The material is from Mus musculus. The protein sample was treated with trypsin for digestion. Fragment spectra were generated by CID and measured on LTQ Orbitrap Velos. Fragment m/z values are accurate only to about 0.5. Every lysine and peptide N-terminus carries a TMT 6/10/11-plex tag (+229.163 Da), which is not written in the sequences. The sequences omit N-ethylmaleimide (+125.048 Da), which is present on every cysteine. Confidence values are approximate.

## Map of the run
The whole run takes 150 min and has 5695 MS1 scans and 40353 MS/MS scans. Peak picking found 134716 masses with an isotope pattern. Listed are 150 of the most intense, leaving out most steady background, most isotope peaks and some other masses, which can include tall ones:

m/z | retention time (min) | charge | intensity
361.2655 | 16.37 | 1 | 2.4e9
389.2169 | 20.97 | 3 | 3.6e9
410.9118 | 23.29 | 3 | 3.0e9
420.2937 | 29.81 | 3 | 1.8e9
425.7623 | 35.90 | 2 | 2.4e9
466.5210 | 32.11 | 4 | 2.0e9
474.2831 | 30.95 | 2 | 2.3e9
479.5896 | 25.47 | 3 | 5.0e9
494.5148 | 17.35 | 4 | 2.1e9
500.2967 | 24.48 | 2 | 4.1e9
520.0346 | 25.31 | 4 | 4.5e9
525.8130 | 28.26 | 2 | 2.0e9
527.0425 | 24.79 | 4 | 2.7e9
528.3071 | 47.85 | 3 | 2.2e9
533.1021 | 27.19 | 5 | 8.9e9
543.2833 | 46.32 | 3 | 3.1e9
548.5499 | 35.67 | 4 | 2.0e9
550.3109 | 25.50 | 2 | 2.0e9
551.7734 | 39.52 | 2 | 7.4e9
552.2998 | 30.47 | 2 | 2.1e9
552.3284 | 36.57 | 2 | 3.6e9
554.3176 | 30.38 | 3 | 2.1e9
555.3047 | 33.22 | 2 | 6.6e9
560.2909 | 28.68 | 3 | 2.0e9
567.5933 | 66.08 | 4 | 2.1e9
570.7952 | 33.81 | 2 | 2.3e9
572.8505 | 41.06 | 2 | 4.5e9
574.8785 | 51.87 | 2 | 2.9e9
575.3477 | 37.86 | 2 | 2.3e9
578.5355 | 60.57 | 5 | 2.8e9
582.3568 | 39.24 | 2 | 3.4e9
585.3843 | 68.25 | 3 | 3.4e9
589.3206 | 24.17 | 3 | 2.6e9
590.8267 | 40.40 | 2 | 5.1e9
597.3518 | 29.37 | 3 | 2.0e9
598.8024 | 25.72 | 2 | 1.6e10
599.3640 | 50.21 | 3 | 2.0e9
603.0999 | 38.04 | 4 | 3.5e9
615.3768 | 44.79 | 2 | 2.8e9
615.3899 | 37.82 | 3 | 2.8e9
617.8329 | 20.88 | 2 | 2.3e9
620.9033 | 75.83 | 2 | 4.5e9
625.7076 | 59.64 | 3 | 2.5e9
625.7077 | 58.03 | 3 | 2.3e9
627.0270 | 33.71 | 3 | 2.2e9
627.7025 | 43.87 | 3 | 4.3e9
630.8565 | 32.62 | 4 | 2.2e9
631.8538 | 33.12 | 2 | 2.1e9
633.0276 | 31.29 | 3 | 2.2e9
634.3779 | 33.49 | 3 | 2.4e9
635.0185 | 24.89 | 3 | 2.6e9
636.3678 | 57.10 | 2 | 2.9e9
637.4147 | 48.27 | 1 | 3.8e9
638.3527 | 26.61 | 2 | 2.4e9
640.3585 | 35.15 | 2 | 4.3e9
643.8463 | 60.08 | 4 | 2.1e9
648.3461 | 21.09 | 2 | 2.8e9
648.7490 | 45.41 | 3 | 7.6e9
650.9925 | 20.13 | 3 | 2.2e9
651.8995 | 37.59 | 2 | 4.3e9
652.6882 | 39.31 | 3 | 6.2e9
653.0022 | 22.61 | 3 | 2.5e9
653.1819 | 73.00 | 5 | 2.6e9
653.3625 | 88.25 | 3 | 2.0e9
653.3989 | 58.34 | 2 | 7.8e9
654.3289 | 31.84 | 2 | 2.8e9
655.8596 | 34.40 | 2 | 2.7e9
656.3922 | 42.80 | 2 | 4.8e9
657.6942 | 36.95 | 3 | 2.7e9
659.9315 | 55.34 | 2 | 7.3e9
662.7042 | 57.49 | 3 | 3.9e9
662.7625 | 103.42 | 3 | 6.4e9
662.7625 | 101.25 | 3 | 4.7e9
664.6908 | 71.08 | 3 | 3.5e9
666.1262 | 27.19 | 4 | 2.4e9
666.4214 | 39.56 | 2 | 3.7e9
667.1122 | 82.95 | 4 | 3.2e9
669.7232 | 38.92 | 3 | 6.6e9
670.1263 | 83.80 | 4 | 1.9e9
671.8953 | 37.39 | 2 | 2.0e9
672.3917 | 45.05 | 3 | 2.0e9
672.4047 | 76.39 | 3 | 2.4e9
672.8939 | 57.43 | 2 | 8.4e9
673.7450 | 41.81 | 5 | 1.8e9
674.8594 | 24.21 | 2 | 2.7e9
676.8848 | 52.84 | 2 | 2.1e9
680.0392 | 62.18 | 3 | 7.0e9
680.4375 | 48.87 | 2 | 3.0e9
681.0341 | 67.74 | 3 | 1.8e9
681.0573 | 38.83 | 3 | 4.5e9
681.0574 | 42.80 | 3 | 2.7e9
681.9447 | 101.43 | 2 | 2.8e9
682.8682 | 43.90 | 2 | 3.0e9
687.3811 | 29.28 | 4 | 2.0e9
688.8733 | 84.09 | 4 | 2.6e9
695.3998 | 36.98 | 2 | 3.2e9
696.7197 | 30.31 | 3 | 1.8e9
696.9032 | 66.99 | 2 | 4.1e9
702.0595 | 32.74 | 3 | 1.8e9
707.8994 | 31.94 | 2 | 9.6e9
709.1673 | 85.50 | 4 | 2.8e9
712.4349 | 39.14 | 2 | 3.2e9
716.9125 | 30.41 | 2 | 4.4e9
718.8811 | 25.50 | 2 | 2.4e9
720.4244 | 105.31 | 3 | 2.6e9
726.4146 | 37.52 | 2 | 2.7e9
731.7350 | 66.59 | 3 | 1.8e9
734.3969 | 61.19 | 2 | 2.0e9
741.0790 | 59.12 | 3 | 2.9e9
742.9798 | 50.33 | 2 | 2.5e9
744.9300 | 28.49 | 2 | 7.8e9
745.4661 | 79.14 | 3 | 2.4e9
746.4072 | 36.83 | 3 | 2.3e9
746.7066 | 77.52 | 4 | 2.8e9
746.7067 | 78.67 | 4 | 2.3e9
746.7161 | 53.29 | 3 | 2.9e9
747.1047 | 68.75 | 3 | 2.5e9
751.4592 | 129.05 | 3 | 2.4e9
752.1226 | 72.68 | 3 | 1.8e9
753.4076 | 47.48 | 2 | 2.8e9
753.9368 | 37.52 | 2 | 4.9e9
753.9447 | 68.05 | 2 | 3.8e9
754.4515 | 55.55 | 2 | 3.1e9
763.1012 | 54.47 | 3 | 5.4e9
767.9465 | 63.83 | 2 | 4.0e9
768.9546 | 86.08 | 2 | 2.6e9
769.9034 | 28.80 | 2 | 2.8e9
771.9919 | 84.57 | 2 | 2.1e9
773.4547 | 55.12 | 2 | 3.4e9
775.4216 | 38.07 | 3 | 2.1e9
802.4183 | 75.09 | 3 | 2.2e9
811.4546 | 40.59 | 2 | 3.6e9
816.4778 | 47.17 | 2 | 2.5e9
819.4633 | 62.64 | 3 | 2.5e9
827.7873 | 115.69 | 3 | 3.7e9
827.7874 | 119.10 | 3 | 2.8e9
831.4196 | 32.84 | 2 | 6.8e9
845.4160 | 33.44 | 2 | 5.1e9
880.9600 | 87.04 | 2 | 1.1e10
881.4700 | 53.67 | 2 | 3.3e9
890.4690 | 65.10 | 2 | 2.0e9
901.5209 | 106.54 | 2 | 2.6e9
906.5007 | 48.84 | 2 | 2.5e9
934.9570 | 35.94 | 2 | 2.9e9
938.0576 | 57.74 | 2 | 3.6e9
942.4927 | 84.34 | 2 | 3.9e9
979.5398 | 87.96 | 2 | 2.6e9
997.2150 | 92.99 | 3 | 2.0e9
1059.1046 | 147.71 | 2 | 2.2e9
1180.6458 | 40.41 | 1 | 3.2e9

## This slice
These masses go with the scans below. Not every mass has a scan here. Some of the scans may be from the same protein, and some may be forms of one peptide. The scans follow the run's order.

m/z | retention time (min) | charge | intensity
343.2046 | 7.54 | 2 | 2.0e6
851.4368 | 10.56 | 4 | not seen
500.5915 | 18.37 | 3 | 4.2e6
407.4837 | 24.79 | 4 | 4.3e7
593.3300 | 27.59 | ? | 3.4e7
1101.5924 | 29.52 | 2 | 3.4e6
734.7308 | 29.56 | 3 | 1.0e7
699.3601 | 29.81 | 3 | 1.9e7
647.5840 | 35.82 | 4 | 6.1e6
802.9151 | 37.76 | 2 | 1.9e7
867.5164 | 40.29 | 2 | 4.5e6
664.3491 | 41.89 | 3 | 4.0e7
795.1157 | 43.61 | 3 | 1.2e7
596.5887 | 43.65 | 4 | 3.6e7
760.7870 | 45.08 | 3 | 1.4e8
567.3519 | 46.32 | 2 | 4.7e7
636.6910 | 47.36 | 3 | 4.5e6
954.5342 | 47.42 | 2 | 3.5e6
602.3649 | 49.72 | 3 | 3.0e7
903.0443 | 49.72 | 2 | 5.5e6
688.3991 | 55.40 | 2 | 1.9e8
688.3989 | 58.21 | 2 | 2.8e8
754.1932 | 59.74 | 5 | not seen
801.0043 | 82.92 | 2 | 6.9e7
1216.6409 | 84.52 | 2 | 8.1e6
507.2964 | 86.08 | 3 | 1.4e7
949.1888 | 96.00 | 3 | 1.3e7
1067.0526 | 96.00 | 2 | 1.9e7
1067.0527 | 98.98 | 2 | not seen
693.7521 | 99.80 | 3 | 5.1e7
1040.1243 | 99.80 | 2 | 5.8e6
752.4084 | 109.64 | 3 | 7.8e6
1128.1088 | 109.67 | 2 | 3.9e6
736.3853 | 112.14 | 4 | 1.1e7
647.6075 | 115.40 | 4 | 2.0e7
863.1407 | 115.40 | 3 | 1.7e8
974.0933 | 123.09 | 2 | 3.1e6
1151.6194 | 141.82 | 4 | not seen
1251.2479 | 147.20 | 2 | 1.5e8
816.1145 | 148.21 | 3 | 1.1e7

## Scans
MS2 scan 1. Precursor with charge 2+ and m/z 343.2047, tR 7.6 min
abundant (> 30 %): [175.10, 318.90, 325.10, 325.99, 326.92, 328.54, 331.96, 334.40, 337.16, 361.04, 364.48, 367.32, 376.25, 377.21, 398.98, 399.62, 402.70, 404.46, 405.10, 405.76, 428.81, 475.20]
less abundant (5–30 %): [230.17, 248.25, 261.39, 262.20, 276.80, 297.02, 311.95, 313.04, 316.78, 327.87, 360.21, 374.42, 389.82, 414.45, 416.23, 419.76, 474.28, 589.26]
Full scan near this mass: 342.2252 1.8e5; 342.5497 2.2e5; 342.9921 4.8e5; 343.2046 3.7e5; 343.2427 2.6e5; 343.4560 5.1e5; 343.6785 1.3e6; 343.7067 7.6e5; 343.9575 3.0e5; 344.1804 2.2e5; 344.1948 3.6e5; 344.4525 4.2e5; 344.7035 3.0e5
Fragment annotation: nothing assigned
Peptide: unknown

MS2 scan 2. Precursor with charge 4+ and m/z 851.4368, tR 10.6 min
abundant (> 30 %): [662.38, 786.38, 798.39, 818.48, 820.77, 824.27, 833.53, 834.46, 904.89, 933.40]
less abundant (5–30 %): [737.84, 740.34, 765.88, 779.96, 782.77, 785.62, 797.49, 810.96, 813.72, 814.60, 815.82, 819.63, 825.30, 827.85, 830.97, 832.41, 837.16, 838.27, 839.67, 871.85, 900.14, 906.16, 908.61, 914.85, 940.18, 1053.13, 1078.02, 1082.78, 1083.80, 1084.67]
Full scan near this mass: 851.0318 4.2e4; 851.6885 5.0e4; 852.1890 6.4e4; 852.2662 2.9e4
Fragment annotation:
- b21³⁺, 824.27
- b3, 786.38
- y4, 662.38
- y7, 933.40
Peptide: KAQGGQASEEGADRNGGPGEDAAEGQTK
Match confidence: about even

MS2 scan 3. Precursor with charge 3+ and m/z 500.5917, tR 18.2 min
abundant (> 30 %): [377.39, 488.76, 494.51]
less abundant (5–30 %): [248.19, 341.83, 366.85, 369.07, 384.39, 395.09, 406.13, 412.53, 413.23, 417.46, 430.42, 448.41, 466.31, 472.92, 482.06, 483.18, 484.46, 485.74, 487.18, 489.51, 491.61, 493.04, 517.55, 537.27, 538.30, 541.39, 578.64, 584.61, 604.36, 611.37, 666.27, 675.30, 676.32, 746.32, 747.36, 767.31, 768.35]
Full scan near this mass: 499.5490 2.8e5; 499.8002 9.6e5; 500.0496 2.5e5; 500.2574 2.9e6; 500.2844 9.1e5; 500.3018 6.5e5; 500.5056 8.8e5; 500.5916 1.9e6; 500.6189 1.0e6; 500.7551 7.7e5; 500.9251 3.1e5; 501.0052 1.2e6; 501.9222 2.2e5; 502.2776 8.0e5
Fragment annotation:
- prec-H2O³⁺, 494.51
- y8-H2O²⁺, 488.76
- b7-H2O²⁺, 472.92
- y4, 537.27
- b3-H2O, 487.18
- b6²⁺, 417.46
- b7²⁺, 482.06
- y6, 767.31
- b8²⁺, 517.55
- b4, 604.36
- y5, 666.27
- b5²⁺, 366.85
- y3, 466.31
- y6²⁺, 384.39
Peptide: SGMVQTEAQYR via the M+1 peak
Match confidence: almost certain

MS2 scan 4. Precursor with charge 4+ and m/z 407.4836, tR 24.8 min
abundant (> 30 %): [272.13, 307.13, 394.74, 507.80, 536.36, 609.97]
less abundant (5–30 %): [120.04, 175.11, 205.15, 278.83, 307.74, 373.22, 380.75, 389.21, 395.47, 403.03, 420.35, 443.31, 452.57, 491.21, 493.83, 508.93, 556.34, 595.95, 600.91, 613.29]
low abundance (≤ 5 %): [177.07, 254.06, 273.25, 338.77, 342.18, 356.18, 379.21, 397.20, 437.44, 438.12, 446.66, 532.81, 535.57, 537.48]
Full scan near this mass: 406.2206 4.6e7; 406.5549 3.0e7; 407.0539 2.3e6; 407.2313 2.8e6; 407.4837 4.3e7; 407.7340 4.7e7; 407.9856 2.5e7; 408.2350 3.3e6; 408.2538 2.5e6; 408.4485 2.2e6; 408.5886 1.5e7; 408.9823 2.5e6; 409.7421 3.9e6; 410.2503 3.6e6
Fragment annotation:
- b9²⁺, 536.36
- y2, 272.13
- b6²⁺, 394.74
- b7²⁺, 443.31
- y1, 175.11
- y9²⁺, 420.35
- y6, 556.34
Peptide: SPTTTAPVSAAAAPR
Match confidence: highly likely

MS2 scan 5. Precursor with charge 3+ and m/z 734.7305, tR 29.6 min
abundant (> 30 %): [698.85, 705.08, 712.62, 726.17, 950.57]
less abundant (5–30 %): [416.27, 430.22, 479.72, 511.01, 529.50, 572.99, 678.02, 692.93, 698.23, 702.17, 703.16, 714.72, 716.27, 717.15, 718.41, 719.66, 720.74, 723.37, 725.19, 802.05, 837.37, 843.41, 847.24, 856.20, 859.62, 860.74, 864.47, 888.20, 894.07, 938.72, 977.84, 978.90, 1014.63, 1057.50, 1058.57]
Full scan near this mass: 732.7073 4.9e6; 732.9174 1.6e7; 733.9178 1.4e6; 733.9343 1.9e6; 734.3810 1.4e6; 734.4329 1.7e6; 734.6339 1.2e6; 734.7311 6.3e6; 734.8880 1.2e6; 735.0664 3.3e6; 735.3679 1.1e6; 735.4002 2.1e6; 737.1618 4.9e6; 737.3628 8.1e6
Fragment annotation:
- y14-H2O²⁺, 698.85
- b17²⁺, 950.57
- b16²⁺, 894.07
- b19²⁺, 1014.63
- b9, 1057.50
- b15²⁺, 837.37
- y8, 843.41
- b14²⁺, 802.05
- y4, 416.27
Peptide: GSAQSQAVVSSQNEALLGAR
Match confidence: highly likely

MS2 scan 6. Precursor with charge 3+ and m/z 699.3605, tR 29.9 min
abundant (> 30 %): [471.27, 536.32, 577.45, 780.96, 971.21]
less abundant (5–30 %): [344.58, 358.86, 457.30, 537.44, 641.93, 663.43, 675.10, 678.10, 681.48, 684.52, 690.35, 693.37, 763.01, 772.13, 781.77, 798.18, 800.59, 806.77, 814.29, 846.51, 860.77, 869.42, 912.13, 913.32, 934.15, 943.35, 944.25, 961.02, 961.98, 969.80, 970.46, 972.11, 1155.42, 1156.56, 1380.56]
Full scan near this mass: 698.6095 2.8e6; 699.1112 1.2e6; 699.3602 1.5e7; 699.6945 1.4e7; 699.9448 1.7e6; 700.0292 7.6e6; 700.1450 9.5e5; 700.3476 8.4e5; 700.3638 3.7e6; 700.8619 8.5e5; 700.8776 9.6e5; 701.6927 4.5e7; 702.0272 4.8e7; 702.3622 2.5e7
Fragment annotation:
- b9²⁺, 780.96
- b6²⁺, 577.45
- y4, 536.32
- b4²⁺, 471.27
- b11²⁺, 912.13
- y7, 943.35
- b10²⁺, 846.51
- y9, 1155.42
- b2²⁺, 358.86
- y12²⁺, 869.42
- b7²⁺, 641.93
- y11, 1380.56
- y4+i, 537.44
- y9+i, 1156.56
- y7+i, 944.25
- y6, 814.29
- prec-H2O³⁺, 693.37
Peptide: EKPQPDEYDMMVR
Match confidence: almost certain

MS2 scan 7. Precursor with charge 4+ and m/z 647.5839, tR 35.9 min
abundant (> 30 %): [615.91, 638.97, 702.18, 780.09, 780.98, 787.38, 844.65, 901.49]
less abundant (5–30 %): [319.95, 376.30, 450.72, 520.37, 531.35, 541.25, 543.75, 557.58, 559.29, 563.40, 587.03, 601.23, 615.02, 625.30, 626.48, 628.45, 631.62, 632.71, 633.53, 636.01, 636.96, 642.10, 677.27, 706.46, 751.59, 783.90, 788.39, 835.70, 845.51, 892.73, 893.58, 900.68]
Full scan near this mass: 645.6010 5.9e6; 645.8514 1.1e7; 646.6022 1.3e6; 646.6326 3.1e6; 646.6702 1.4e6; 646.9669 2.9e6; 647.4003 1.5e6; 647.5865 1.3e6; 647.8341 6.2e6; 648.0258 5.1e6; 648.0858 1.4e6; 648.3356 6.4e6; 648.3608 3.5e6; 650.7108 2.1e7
Fragment annotation:
- y12²⁺, 780.09
- y13²⁺, 844.65
- b6, 787.38
- y10²⁺, 702.18
- y14³⁺, 601.23
- y11²⁺, 751.59
- b6+i, 788.39
- b4, 559.29
- y16³⁺, 677.27
- b4-H2O, 541.25
- y8²⁺, 587.03
Peptide: QGGSPMIEGVDDAKEMAHTR
Match confidence: highly likely

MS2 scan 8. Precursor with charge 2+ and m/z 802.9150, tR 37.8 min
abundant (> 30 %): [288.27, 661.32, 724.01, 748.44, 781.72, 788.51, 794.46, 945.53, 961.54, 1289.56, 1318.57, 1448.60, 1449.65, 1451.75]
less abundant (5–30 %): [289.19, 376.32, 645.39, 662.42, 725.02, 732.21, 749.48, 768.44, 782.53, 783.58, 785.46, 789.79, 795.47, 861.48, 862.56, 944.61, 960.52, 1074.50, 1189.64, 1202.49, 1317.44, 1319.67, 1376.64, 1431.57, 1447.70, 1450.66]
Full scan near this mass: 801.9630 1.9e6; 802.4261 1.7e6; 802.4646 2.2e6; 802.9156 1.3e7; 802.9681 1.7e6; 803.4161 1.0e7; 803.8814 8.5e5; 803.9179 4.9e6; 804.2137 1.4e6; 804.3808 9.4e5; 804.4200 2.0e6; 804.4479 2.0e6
Fragment annotation:
- b4, 661.32
- b5, 748.44
- y2, 288.27
- b7, 960.52
- b6, 861.48
- b4+i, 662.42
- y7, 944.61
- b5+i, 749.48
- y4, 645.39
- a2, 376.32
Peptide: SSQESIVCELR
Match confidence: almost certain

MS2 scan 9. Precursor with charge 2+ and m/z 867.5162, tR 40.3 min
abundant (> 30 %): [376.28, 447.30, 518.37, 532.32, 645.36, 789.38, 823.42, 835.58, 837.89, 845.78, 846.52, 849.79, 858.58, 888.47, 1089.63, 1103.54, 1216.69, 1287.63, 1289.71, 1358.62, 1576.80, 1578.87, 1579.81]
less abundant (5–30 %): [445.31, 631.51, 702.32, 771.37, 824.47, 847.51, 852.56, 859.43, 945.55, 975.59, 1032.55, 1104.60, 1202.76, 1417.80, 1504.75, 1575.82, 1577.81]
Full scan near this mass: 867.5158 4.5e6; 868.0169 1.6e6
Fragment annotation:
- prec-H2O²⁺, 858.58
- y6, 846.52
- y9, 1089.63
- b12, 1287.63
- b11, 1216.69
- b5, 645.36
- y2, 447.30
- y3, 518.37
- b13, 1358.62
- b7, 789.38
- y11, 1289.71
- b10, 1103.54
- b4, 532.32
- b8, 888.47
- y1, 376.28
- y10, 1202.76
- y7, 945.55
- b3, 445.31
- y8, 1032.55
- y4, 631.51
- y13, 1417.80
- b9, 975.59
- y6+i, 847.51
- b10+i, 1104.60
- b7-H2O, 771.37
- b6, 702.32
Peptide: SGASLGSVSQLAAK
Match confidence: almost certain

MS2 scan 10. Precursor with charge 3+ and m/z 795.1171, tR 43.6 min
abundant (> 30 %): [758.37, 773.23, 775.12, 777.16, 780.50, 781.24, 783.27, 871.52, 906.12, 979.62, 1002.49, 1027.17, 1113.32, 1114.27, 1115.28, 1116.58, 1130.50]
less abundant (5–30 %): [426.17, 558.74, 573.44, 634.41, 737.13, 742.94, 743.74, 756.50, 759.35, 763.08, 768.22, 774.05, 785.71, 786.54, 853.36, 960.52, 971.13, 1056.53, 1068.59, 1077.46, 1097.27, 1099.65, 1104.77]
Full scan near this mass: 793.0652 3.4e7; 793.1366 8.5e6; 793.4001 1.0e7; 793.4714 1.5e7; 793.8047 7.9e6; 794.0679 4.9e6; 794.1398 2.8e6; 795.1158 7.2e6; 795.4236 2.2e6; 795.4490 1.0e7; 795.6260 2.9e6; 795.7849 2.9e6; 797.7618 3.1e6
Fragment annotation:
- y11, 1116.58
- y17²⁺, 906.12
- b8, 1130.50
- b16²⁺, 979.62
- b5, 758.37
- b7, 1002.49
- y19²⁺, 1027.17
- b6, 871.52
- b12²⁺, 768.22
- b18²⁺, 1056.53
- b9²⁺, 634.41
- y11²⁺, 558.74
- b6-H2O or b14²⁺, 853.36
- b19³⁺, 737.13
- b3, 573.44
- y4, 426.17
Peptide: TLEGQLMQHPGLGIPRPGPR
Match confidence: almost certain

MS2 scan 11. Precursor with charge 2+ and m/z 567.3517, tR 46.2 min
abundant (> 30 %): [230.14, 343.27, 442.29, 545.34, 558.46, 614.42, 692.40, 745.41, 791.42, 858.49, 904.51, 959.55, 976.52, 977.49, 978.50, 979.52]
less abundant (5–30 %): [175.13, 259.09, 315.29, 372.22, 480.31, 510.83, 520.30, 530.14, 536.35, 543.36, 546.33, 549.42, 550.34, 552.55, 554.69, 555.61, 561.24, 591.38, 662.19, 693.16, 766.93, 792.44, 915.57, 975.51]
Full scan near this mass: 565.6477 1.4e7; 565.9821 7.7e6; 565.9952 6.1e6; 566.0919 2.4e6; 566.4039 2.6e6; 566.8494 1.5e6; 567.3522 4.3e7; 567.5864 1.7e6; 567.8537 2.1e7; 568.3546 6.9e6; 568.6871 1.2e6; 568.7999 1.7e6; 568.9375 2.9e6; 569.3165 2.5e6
Fragment annotation:
- y7, 791.42
- b5, 745.41
- b6, 858.49
- y6, 692.40
- b4, 614.42
- prec-H2O²⁺, 558.46
- b7, 959.55
- b1, 343.27
- b2, 442.29
- a1, 315.29
- b3, 543.36
- y2-NH3, 259.09
- y5, 591.38
- y1, 175.13
- y7+i, 792.44
- y3-NH3, 372.22
- y4, 520.30
Peptide: LVTAMLTR
Match confidence: almost certain

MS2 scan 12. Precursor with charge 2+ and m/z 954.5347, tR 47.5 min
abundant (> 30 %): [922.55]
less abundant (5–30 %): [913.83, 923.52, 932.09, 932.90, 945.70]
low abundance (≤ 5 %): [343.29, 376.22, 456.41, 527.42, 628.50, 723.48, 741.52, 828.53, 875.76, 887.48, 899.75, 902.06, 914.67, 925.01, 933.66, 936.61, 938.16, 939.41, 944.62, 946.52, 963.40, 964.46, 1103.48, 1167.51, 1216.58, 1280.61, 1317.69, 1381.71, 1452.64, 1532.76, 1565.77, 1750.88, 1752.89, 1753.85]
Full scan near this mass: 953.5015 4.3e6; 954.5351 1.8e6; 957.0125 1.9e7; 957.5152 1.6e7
Fragment annotation:
- prec-H2O²⁺, 945.70
- y8, 1167.51
- b5, 741.52
- b4, 628.50
- b3, 527.42
- y1, 376.22
- b2, 456.41
- y10, 1381.71
- b12, 1532.76
- y12, 1565.77
- y11, 1452.64
- y9, 1280.61
- b6, 828.53
- b1, 343.29
Peptide: ILATLSENNM[Oxidation]EAK
Match confidence: almost certain

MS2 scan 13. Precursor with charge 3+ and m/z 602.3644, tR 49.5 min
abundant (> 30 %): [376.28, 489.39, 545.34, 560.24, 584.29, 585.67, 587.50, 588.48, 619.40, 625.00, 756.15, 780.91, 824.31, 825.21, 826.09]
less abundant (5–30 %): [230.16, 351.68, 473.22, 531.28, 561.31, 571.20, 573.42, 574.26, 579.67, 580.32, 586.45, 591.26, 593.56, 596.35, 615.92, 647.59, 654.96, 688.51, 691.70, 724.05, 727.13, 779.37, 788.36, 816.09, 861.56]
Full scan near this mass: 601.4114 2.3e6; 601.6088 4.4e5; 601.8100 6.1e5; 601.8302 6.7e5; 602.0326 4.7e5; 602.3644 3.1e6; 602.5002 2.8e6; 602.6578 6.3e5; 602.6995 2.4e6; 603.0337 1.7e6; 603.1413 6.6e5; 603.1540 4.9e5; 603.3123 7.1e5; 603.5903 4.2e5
Fragment annotation:
- y8²⁺, 587.50
- b11²⁺, 816.09
- y6²⁺, 473.22
- b6, 861.56
- y10²⁺, 688.51
Peptide: SLMAQTLEAVKR
Match confidence: highly likely

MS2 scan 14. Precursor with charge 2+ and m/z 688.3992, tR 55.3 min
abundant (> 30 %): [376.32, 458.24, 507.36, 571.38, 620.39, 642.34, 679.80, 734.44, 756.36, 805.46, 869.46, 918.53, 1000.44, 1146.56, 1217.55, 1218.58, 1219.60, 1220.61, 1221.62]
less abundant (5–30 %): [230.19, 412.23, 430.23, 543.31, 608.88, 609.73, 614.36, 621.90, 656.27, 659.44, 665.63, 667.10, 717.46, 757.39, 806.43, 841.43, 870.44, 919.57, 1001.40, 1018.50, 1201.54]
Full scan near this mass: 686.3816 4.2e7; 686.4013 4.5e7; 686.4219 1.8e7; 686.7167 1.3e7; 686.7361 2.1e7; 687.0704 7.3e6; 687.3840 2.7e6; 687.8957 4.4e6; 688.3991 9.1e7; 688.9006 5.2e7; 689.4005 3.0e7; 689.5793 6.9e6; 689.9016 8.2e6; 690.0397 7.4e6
Fragment annotation:
- y5, 805.46
- y2, 507.36
- b5, 869.46
- b1, 458.24
- b4, 756.36
- prec-H2O²⁺, 679.80
- y6, 918.53
- y4, 734.44
- b6, 1000.44
- b2, 571.38
- b3, 642.34
- y1, 376.32
- y3, 620.39
- a2, 543.31
- a1, 430.23
- a5, 841.43
- b4+i, 757.39
- y4-NH3, 717.46
- y5+i, 806.43
- y6+i, 919.57
- b6+i, 1001.40
- b5+i, 870.44
- a3, 614.36
Peptide: CIANIMK
Match confidence: almost certain

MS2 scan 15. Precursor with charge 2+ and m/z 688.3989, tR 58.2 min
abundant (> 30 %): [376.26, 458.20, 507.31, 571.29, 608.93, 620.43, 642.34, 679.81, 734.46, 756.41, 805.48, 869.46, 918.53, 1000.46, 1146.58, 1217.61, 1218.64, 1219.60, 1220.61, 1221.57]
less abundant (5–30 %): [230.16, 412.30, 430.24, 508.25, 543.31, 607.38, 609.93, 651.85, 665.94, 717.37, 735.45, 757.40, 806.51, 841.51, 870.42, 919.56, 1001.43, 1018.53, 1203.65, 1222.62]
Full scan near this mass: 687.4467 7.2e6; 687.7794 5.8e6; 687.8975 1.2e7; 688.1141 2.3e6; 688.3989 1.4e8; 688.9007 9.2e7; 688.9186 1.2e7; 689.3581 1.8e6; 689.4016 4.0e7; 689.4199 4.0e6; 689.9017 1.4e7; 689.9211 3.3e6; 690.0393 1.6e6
The same precursor as scan 14, but 3 min later. The peaks in common include scan 14's b5, b6, y1, y2, y3, y4, y5 and y6.
Fragment annotation:
- y5, 805.48
- b1, 458.20
- y6, 918.53
- y2, 507.31
- b5, 869.46
- b4, 756.41
- y4, 734.46
- y1, 376.26
- b3, 642.34
- b2, 571.29
- b6, 1000.46
- y3, 620.43
- a1, 430.24
- a2, 543.31
- a5, 841.51
- y5+i, 806.51
- b5+i, 870.42
- b4+i, 757.40
- y6+i, 919.56
- b6+i, 1001.43
- y2+i, 508.25
- y4-NH3, 717.37
- y4+i, 735.45
Peptide: CIANIMK
Match confidence: almost certain

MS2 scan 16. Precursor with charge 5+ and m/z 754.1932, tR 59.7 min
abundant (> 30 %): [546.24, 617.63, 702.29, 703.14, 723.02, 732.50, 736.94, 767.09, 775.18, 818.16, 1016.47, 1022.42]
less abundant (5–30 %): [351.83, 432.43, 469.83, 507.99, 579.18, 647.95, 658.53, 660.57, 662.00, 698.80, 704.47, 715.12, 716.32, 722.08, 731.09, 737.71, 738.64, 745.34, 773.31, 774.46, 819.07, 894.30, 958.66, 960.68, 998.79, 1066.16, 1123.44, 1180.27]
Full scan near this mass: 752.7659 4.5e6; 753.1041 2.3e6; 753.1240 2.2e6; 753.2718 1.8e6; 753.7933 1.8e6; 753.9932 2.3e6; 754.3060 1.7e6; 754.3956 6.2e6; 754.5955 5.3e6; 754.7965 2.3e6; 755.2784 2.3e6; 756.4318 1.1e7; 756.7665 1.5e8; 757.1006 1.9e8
Fragment annotation:
- y15²⁺, 1016.47
- y5, 702.29
- y10²⁺, 723.02
- b22³⁺, 1022.42
- b17³⁺, 775.18
- b13³⁺, 617.63
- y13²⁺, 894.30
- y17²⁺, 1123.44
- b9²⁺, 704.47
- b15³⁺, 698.80
- b14³⁺, 660.57
- y18²⁺, 1180.27
- b8²⁺, 647.95
- y6, 773.31
- y16²⁺, 1066.16
- y5²⁺, 351.83
- b20³⁺, 960.68
- a2 or y9²⁺, 658.53
- b21³⁺, 998.79
Peptide: VKLDHDGAILDVDEDDIEKANAPSCDR via the M+1 peak
Match confidence: almost certain

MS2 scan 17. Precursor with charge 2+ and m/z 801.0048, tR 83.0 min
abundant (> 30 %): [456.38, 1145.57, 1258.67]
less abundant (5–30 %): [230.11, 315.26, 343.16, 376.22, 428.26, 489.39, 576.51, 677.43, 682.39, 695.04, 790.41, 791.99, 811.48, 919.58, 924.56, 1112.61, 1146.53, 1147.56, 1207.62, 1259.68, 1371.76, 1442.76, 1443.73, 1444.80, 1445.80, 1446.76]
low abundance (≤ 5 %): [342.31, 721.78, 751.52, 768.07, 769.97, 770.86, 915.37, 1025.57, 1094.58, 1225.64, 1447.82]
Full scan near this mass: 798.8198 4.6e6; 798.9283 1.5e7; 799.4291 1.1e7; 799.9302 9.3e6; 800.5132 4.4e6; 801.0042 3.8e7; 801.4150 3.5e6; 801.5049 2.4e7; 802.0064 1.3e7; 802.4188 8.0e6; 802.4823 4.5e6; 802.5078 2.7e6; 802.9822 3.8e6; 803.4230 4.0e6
Fragment annotation:
- y8, 1145.57
- b2, 456.38
- y9, 1258.67
- b1, 343.16
- y8+i, 1146.53
- y4, 677.43
- a1, 315.26
- y1, 376.22
- y6, 919.58
- prec-H2O²⁺, 791.99
- y5, 790.41
- y3, 576.51
- b5, 811.48
- y2, 489.39
- y9+i, 1259.68
- b6, 924.56
- b4, 682.39
- b9-H2O, 1207.62
- a2, 428.26
- b8, 1112.61
- b7, 1025.57
- b8-H2O, 1094.58
- b9, 1225.64
Peptide: ILPEEITSLK
Match confidence: almost certain

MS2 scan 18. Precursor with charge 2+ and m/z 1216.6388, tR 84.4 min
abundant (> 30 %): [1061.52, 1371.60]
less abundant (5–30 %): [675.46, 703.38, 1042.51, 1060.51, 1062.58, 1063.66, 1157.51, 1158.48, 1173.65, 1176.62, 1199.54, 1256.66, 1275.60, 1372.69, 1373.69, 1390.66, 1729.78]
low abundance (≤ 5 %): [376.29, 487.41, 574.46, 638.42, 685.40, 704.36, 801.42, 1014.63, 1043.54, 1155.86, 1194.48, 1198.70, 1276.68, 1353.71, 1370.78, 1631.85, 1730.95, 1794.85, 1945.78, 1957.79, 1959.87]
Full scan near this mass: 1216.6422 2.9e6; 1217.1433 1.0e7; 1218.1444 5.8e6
Fragment annotation:
- y6, 1061.52
- b11, 1371.60
- y6+i, 1062.58
- y12, 1729.78
- b9, 1157.51
- b5, 703.38
- y8, 1275.60
- b10, 1256.66
- y9, 1390.66
- y7, 1176.62
- b8, 1042.51
- a5, 675.46
- y12+i, 1730.95
- y4, 801.42
- b14, 1794.85
- b15, 1957.79
- b11-H2O, 1353.71
- b3, 487.41
- y14, 1945.78
- y8+i, 1276.68
- y1, 376.29
- b5-H2O, 685.40
- b13, 1631.85
- b4, 574.46
- b5+i, 704.36
Peptide: GTVSEPLEDVDPYYYVK
Match confidence: almost certain

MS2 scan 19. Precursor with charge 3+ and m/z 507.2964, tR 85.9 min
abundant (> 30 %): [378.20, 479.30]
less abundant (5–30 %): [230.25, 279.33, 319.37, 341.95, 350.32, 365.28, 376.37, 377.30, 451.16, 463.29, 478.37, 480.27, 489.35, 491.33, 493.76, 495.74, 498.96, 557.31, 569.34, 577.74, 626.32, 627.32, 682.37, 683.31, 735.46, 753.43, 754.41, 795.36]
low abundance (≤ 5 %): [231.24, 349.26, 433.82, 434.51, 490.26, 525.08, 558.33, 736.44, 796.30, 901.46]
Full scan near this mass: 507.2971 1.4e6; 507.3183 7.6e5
Fragment annotation: nothing assigned
Peptide: no reliable match

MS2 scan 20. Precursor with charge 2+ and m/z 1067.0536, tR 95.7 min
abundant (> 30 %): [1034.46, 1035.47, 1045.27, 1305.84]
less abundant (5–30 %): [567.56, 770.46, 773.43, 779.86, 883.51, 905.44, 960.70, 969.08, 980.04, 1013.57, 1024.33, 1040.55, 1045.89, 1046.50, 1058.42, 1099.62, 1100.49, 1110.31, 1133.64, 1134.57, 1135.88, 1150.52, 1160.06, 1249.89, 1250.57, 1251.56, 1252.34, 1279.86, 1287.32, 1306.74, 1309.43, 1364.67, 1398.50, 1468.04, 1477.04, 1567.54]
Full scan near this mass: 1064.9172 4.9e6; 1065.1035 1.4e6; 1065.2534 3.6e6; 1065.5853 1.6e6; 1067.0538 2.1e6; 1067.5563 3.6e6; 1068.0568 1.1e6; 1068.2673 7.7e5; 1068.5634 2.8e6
Fragment annotation:
- y9, 1034.46
- b7, 1099.62
- b4, 770.46
- y11, 1250.57
- b5, 883.51
- y11+i, 1251.56
Peptide: ALCQITDSTMLQAVER
Match confidence: highly likely

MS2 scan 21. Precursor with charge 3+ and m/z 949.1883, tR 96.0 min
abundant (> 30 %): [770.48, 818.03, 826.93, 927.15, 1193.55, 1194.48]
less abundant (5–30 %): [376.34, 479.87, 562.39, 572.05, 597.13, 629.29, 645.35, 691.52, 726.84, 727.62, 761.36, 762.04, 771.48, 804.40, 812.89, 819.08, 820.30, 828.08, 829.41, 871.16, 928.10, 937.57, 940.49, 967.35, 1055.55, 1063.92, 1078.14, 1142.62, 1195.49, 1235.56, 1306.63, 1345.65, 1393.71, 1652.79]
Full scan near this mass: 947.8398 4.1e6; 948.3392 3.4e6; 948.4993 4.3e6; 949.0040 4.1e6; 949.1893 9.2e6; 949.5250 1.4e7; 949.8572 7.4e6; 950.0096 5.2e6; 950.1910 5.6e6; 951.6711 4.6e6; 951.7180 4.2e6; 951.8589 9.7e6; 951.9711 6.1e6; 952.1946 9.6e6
Fragment annotation:
- b10-H2O²⁺, 818.03
- y7, 1193.55
- b10²⁺, 826.93
- b9²⁺, 770.48
- y7+i, 1194.48
- b8²⁺, 726.84
- b9-H2O²⁺, 761.36
- b7²⁺ or y8-NH3²⁺, 645.35
- b3, 829.41
- b6 or b15²⁺, 1142.62
- b14²⁺, 1078.14
- b6²⁺, 572.05
- y7²⁺, 597.13
- b16²⁺, 1235.56
- b10, 1652.79
- y5, 967.35
- y4, 820.30
- y2, 562.39
- b4-H2O or b12²⁺, 940.49
- y1, 376.34
- y15-H2O²⁺, 1063.92
- y8, 1306.63
- y9, 1393.71
- b4²⁺, 479.87
Peptide: NKQEIAFYSLPEFEEWK
Match confidence: almost certain

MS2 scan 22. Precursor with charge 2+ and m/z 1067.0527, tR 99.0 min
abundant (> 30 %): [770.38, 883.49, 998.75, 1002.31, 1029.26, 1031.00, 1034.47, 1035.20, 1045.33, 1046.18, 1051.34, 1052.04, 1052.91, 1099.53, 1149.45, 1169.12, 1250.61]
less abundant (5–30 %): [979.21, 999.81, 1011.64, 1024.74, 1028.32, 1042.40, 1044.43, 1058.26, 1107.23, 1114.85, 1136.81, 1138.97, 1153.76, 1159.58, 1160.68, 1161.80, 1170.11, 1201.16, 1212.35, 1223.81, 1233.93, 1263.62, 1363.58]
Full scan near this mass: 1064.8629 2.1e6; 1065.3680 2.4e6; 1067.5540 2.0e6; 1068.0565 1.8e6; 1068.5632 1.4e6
Same precursor as scan 20, but 3 min later. Shared peaks include scan 20's b4, b5, b7, y9 and y11.
Fragment annotation:
- y9, 1034.47
- b7, 1099.53
- b4, 770.38
- y11, 1250.61
- b5, 883.49
- y10, 1149.45
- prec-H2O²⁺, 1058.26
- y12, 1363.58
Peptide: ALCQITDSTMLQAVER
Match confidence: highly likely

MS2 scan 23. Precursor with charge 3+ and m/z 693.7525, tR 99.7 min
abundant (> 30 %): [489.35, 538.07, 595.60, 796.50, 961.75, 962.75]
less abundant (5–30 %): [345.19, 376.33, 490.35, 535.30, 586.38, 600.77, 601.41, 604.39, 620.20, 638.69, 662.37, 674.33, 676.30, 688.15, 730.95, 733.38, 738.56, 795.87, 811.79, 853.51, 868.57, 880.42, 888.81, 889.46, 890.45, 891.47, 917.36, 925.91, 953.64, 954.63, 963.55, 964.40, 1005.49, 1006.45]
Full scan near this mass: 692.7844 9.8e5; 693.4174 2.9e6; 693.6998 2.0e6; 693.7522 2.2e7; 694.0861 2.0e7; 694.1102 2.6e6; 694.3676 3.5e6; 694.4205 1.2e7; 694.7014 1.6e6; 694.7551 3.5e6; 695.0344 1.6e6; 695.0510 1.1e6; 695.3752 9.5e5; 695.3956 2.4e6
Fragment annotation:
- y5²⁺, 538.07
- y4, 961.75
- y6²⁺, 595.60
- y4+i, 962.75
- y2, 489.35
- b7, 1005.49
- b10²⁺, 795.87
- b6, 890.45
- y10²⁺, 811.79
- b1, 345.19
- y2+i, 490.35
- y3-H2O or y6-H2O²⁺, 586.38
- b9²⁺, 738.56
- b4, 662.37
- y3, 604.39
- y1, 376.33
Peptide: DIGFLDDLKDLK
Match confidence: almost certain

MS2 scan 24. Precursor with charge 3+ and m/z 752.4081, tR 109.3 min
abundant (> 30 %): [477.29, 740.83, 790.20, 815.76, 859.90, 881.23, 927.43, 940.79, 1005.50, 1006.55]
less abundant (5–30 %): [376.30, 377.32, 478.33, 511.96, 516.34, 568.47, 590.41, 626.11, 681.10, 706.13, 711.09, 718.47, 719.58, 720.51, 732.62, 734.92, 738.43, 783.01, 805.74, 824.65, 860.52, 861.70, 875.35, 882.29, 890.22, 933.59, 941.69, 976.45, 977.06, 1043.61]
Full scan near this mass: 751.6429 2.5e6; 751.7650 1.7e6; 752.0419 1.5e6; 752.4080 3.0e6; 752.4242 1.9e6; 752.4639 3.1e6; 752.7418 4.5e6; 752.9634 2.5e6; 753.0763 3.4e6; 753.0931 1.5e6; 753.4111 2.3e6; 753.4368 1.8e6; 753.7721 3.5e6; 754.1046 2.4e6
Fragment annotation:
- b14-H2O²⁺, 881.23
- b15²⁺, 940.79
- y2, 477.29
- b7, 1005.50
- b12²⁺, 790.20
- y1, 376.30
- y8-H2O²⁺, 568.47
- b14²⁺, 890.22
- y2+i, 478.33
- b4, 718.47
- b10²⁺, 681.10
- y9²⁺, 626.11
- b6-NH3, 875.35
- y3, 590.41
Peptide: NNFLSSLPEEMSSLTK
Match confidence: highly likely

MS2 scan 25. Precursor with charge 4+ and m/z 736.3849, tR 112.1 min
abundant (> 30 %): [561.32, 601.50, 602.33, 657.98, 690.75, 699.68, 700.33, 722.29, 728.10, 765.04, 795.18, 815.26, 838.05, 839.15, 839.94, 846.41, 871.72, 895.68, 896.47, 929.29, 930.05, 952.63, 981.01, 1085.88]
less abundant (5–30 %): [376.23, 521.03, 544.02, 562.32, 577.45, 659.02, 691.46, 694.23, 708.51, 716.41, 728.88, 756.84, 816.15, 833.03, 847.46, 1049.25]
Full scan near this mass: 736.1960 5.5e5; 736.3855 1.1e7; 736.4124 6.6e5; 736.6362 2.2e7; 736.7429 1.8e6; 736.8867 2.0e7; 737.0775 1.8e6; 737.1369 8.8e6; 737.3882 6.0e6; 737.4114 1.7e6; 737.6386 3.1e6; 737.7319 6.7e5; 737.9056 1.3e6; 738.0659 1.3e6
Fragment annotation:
- b7²⁺, 601.50
- y11²⁺, 690.75
- y3, 561.32
- y15²⁺, 929.29
- b12²⁺, 895.68
- y13²⁺, 815.26
- y14²⁺, 871.72
- b8²⁺, 657.98
- b11²⁺, 839.15
- y6, 846.41
- y3+i, 562.32
- y5-NH3, 716.41
- y1, 376.23
- y6+i, 847.46
- b9²⁺, 708.51
- b19³⁺, 833.03
- b6²⁺ or y13³⁺, 544.02
- b15²⁺, 1049.25
- y8²⁺, 521.03
- y9²⁺, 577.45
Peptide: FMVNCHDLTFNILGHIGDNAK
Match confidence: almost certain

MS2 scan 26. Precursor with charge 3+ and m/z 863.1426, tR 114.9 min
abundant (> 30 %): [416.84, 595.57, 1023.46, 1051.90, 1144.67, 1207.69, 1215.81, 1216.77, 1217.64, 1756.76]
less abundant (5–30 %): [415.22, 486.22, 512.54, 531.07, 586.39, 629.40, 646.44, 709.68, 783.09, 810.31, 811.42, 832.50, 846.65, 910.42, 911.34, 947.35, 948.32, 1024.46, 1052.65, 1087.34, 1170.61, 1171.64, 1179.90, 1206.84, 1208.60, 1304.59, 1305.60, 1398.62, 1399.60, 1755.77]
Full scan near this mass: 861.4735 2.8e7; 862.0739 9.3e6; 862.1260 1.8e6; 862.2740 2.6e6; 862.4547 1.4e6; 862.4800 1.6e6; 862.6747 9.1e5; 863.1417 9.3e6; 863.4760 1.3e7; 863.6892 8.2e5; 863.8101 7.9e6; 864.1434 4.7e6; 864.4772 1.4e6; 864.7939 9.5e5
Fragment annotation:
- y6²⁺, 416.84
- y16²⁺, 1051.90
- y9²⁺, 595.57
- b7, 1023.46
- y6, 832.50
- b6, 910.42
- b10, 1398.62
- b10+i, 1399.60
- b7+i, 1024.46
- y12²⁺, 783.09
- b13, 1755.77
- b8, 1170.61
- y17²⁺, 1087.34
- b3, 486.22
- y7, 947.35
- b6+i, 911.34
- y8²⁺, 531.07
- b8+i, 1171.64
- b18²⁺, 1206.84
- y10, 1304.59
- y11²⁺, 709.68
- y4, 646.44
- y10+i, 1305.60
- y4-NH3, 629.40
- b2, 415.22
- y7+i, 948.32
Peptide: ANAPCVIFIDELDSVGGKR
Match confidence: almost certain

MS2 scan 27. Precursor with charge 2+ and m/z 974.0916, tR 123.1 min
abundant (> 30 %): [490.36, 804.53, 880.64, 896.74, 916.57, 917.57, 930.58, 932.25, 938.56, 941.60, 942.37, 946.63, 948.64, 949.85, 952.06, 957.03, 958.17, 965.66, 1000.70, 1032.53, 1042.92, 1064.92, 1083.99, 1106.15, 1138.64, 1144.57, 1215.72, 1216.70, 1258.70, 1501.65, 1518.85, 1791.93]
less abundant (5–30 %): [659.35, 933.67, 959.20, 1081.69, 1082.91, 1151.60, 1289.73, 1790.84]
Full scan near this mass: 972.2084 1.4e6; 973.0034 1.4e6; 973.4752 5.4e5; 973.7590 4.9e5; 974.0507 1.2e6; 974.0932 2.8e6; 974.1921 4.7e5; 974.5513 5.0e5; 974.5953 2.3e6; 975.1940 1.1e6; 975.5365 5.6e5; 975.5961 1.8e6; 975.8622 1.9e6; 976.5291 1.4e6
Fragment annotation:
- b9, 1215.72
- b8, 1144.57
- b5, 804.53
- y6, 916.57
- b9+i, 1216.70
- y2, 490.36
Peptide: SIFLNQVLAEINK
Match confidence: highly likely

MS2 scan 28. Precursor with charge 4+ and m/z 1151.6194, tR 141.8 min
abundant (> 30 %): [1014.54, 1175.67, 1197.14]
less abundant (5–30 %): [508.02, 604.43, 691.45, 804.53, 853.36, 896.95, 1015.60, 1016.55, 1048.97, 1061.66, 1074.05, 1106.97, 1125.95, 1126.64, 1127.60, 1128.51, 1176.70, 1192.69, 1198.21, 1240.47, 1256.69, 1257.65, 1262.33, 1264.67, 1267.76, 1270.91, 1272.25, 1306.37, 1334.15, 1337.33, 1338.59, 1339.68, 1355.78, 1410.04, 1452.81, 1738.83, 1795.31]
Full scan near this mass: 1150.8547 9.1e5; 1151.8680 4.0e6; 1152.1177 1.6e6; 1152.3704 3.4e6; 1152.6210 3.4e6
Fragment annotation:
- b20²⁺, 1175.67
- y6, 1014.54
- b19²⁺, 1125.95
- y7, 1127.60
- y33²⁺ or b33²⁺, 1795.31
- b23²⁺, 1337.33
- b18²⁺, 1061.66
- y3, 691.45
- b26²⁺, 1452.81
- y6+i, 1015.60
- y8, 1256.69
- b32²⁺, 1738.83
- b6²⁺ or y6²⁺, 508.02
- b14²⁺, 853.36
- b15²⁺, 896.95
- y9, 1355.78
- y8+i, 1257.65
- y2, 604.43
- y4, 804.53
Peptide: KGALEGSSGSASQSSSEIEVPLLGSSGSAEVELPLLSCK
Match confidence: highly likely

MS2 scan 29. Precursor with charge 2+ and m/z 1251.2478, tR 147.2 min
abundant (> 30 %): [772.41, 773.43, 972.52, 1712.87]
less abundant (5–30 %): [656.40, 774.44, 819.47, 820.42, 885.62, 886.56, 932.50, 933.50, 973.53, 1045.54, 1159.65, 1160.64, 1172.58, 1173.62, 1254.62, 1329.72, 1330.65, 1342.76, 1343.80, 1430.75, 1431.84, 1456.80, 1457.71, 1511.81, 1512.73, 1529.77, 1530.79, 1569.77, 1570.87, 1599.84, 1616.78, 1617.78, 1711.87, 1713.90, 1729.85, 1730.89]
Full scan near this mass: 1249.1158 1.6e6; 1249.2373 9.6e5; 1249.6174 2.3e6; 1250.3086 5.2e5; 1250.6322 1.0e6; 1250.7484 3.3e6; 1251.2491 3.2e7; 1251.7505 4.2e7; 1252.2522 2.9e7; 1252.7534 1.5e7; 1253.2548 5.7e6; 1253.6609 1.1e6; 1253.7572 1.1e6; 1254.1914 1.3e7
Fragment annotation:
- y5, 772.41
- y5+i, 773.43
- b15-NH3, 1712.87
- y7, 972.52
- b15-H2O, 1711.87
- b15-NH3+i, 1713.90
- b13-NH3, 1512.73
- b7, 932.50
- y7+i, 973.53
- b6, 819.47
- y9, 1172.58
- b8, 1045.54
- b14+i, 1617.78
- y9+i, 1173.62
- b9, 1159.65
- b13-H2O, 1511.81
- b7+i, 933.50
- b14, 1616.78
- y6, 885.62
- b6+i, 820.42
- y12, 1456.80
- b13, 1529.77
- b11, 1329.72
- b12, 1430.75
- y13, 1569.77
- y11, 1342.76
- b14-NH3, 1599.84
- b15, 1729.85
- y12+i, 1457.71
- b5, 656.40
- b12+i, 1431.84
Peptide: ALNAGYILNGLTVSIPGLEK
Match confidence: almost certain

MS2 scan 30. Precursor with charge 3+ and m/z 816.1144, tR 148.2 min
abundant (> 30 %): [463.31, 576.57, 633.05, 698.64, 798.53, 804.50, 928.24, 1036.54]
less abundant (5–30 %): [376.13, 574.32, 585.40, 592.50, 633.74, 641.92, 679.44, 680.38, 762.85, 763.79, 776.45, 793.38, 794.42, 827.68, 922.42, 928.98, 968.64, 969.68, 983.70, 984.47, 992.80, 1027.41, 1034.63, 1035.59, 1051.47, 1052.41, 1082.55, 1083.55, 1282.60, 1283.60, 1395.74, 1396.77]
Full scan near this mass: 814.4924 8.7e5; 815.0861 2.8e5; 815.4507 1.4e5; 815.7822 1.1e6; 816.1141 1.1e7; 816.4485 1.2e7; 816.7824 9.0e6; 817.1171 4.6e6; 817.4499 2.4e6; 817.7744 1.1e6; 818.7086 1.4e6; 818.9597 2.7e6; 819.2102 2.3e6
Fragment annotation:
- b10²⁺, 698.64
- b9-H2O²⁺, 633.05
- b14²⁺, 928.24
- y2, 463.31
- b8-H2O²⁺, 576.57
- b7, 1082.55
- y1, 376.13
- b15-H2O²⁺, 983.70
- b9, 1282.60
- y3, 592.50
- b9²⁺, 641.92
- y4, 679.44
- y5, 793.38
- b9+i, 1283.60
- b12²⁺, 827.68
- y7, 1051.47
- b6, 969.68
- b15²⁺, 992.80
- b11²⁺, 762.85
- b7+i, 1083.55
- b10, 1395.74
- y6, 922.42
- y5-NH3, 776.45
- b8²⁺, 585.40
Peptide: AIVDCIISIIEENSESK
Match confidence: almost certain

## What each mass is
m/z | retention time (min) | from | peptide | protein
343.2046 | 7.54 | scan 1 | unknown | -
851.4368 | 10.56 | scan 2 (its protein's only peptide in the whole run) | KAQGGQASEEGADRNGGPGEDAAEGQTK (only a guess) | Lyar, if the peptide is right (rests on one peptide)
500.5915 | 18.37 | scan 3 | SGMVQTEAQYR via the M+1 peak | Ptpn11
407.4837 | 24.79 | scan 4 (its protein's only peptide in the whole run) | SPTTTAPVSAAAAPR | Elf2 (rests on one peptide)
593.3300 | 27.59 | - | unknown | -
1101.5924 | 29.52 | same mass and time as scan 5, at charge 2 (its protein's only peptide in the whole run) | GSAQSQAVVSSQNEALLGAR | Armcx4 (rests on one peptide)
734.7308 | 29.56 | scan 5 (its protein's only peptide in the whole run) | GSAQSQAVVSSQNEALLGAR | Armcx4 (rests on one peptide)
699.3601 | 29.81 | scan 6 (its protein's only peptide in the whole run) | EKPQPDEYDMMVR | Nop14 (rests on one peptide)
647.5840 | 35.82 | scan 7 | QGGSPMIEGVDDAKEMAHTR | Myo5a
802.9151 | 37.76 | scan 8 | SSQESIVCELR | Cdkn2aip
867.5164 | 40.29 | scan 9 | SGASLGSVSQLAAK | Cdkn2aip
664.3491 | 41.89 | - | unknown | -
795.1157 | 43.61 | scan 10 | TLEGQLMQHPGLGIPRPGPR | Myo18a
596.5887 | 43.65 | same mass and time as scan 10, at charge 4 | TLEGQLMQHPGLGIPRPGPR | Myo18a
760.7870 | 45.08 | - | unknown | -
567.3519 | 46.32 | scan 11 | LVTAMLTR | Nbas
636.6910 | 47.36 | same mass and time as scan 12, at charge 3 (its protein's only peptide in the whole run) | ILATLSENNM[Oxidation]EAK | Mrpl46 (rests on one peptide)
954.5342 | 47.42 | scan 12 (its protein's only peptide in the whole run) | ILATLSENNM[Oxidation]EAK | Mrpl46 (rests on one peptide)
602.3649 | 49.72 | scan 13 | SLMAQTLEAVKR | Mrps7
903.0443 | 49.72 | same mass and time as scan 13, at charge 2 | SLMAQTLEAVKR | Mrps7
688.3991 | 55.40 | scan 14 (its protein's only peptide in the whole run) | CIANIMK | Elmod2 (rests on one peptide)
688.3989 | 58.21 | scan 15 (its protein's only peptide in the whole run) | CIANIMK | Elmod2 (rests on one peptide)
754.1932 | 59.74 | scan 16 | VKLDHDGAILDVDEDDIEKANAPSCDR via the M+1 peak | Myo18a
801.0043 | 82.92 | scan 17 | ILPEEITSLK | Lrrc40
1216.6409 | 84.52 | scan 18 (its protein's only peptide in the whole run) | GTVSEPLEDVDPYYYVK | Scn7a (rests on one peptide)
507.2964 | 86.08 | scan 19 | unknown | -
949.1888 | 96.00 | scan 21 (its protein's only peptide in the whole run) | NKQEIAFYSLPEFEEWK | Top2a (rests on one peptide)
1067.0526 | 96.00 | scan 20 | ALCQITDSTMLQAVER | Copg1
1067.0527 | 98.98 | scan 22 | ALCQITDSTMLQAVER | Copg1
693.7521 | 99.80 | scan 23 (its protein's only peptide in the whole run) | DIGFLDDLKDLK | Pus10 (rests on one peptide)
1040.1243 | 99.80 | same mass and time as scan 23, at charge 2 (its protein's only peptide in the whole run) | DIGFLDDLKDLK | Pus10 (rests on one peptide)
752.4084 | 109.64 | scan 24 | NNFLSSLPEEMSSLTK | Lrrc40
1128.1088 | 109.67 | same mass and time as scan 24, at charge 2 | NNFLSSLPEEMSSLTK | Lrrc40
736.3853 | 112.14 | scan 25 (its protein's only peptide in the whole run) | FMVNCHDLTFNILGHIGDNAK | Dock11 (rests on one peptide)
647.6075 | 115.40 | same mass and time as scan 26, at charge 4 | ANAPCVIFIDELDSVGGKR | Yme1l1
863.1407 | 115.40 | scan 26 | ANAPCVIFIDELDSVGGKR | Yme1l1
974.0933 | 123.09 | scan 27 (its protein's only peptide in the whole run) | SIFLNQVLAEINK | Exoc4 (rests on one peptide)
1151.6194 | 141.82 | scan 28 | KGALEGSSGSASQSSSEIEVPLLGSSGSAEVELPLLSCK | Cdkn2aip
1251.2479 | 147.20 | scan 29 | ALNAGYILNGLTVSIPGLEK | Copg1
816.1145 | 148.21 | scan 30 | AIVDCIISIIEENSESK | Copg1

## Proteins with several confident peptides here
- Scans 8, 9 and 28: 3 peptides of CDKN2A-interacting protein (Cdkn2aip, Q8BI72). These scans cover residues 265-303, 368-381 and 479-489 of its 563 residues.
- Scans 10 and 16: 2 peptides of Unconventional myosin-XVIIIa (Myo18a, Q9JMH9). These scans cover residues 171-190 and 380-406 of its 2050 residues.
- Scans 17 and 24: 2 peptides of Leucine-rich repeat-containing protein 40 (Lrrc40, Q9CRC8). These scans cover residues 142-151 and 481-496 of its 602 residues.
- Scans 20, 22, 29 and 30: 3 peptides of Coatomer subunit gamma-1 (Copg1, Q9QZE5). These scans cover residues 127-142, 416-432 and 541-560 of its 874 residues.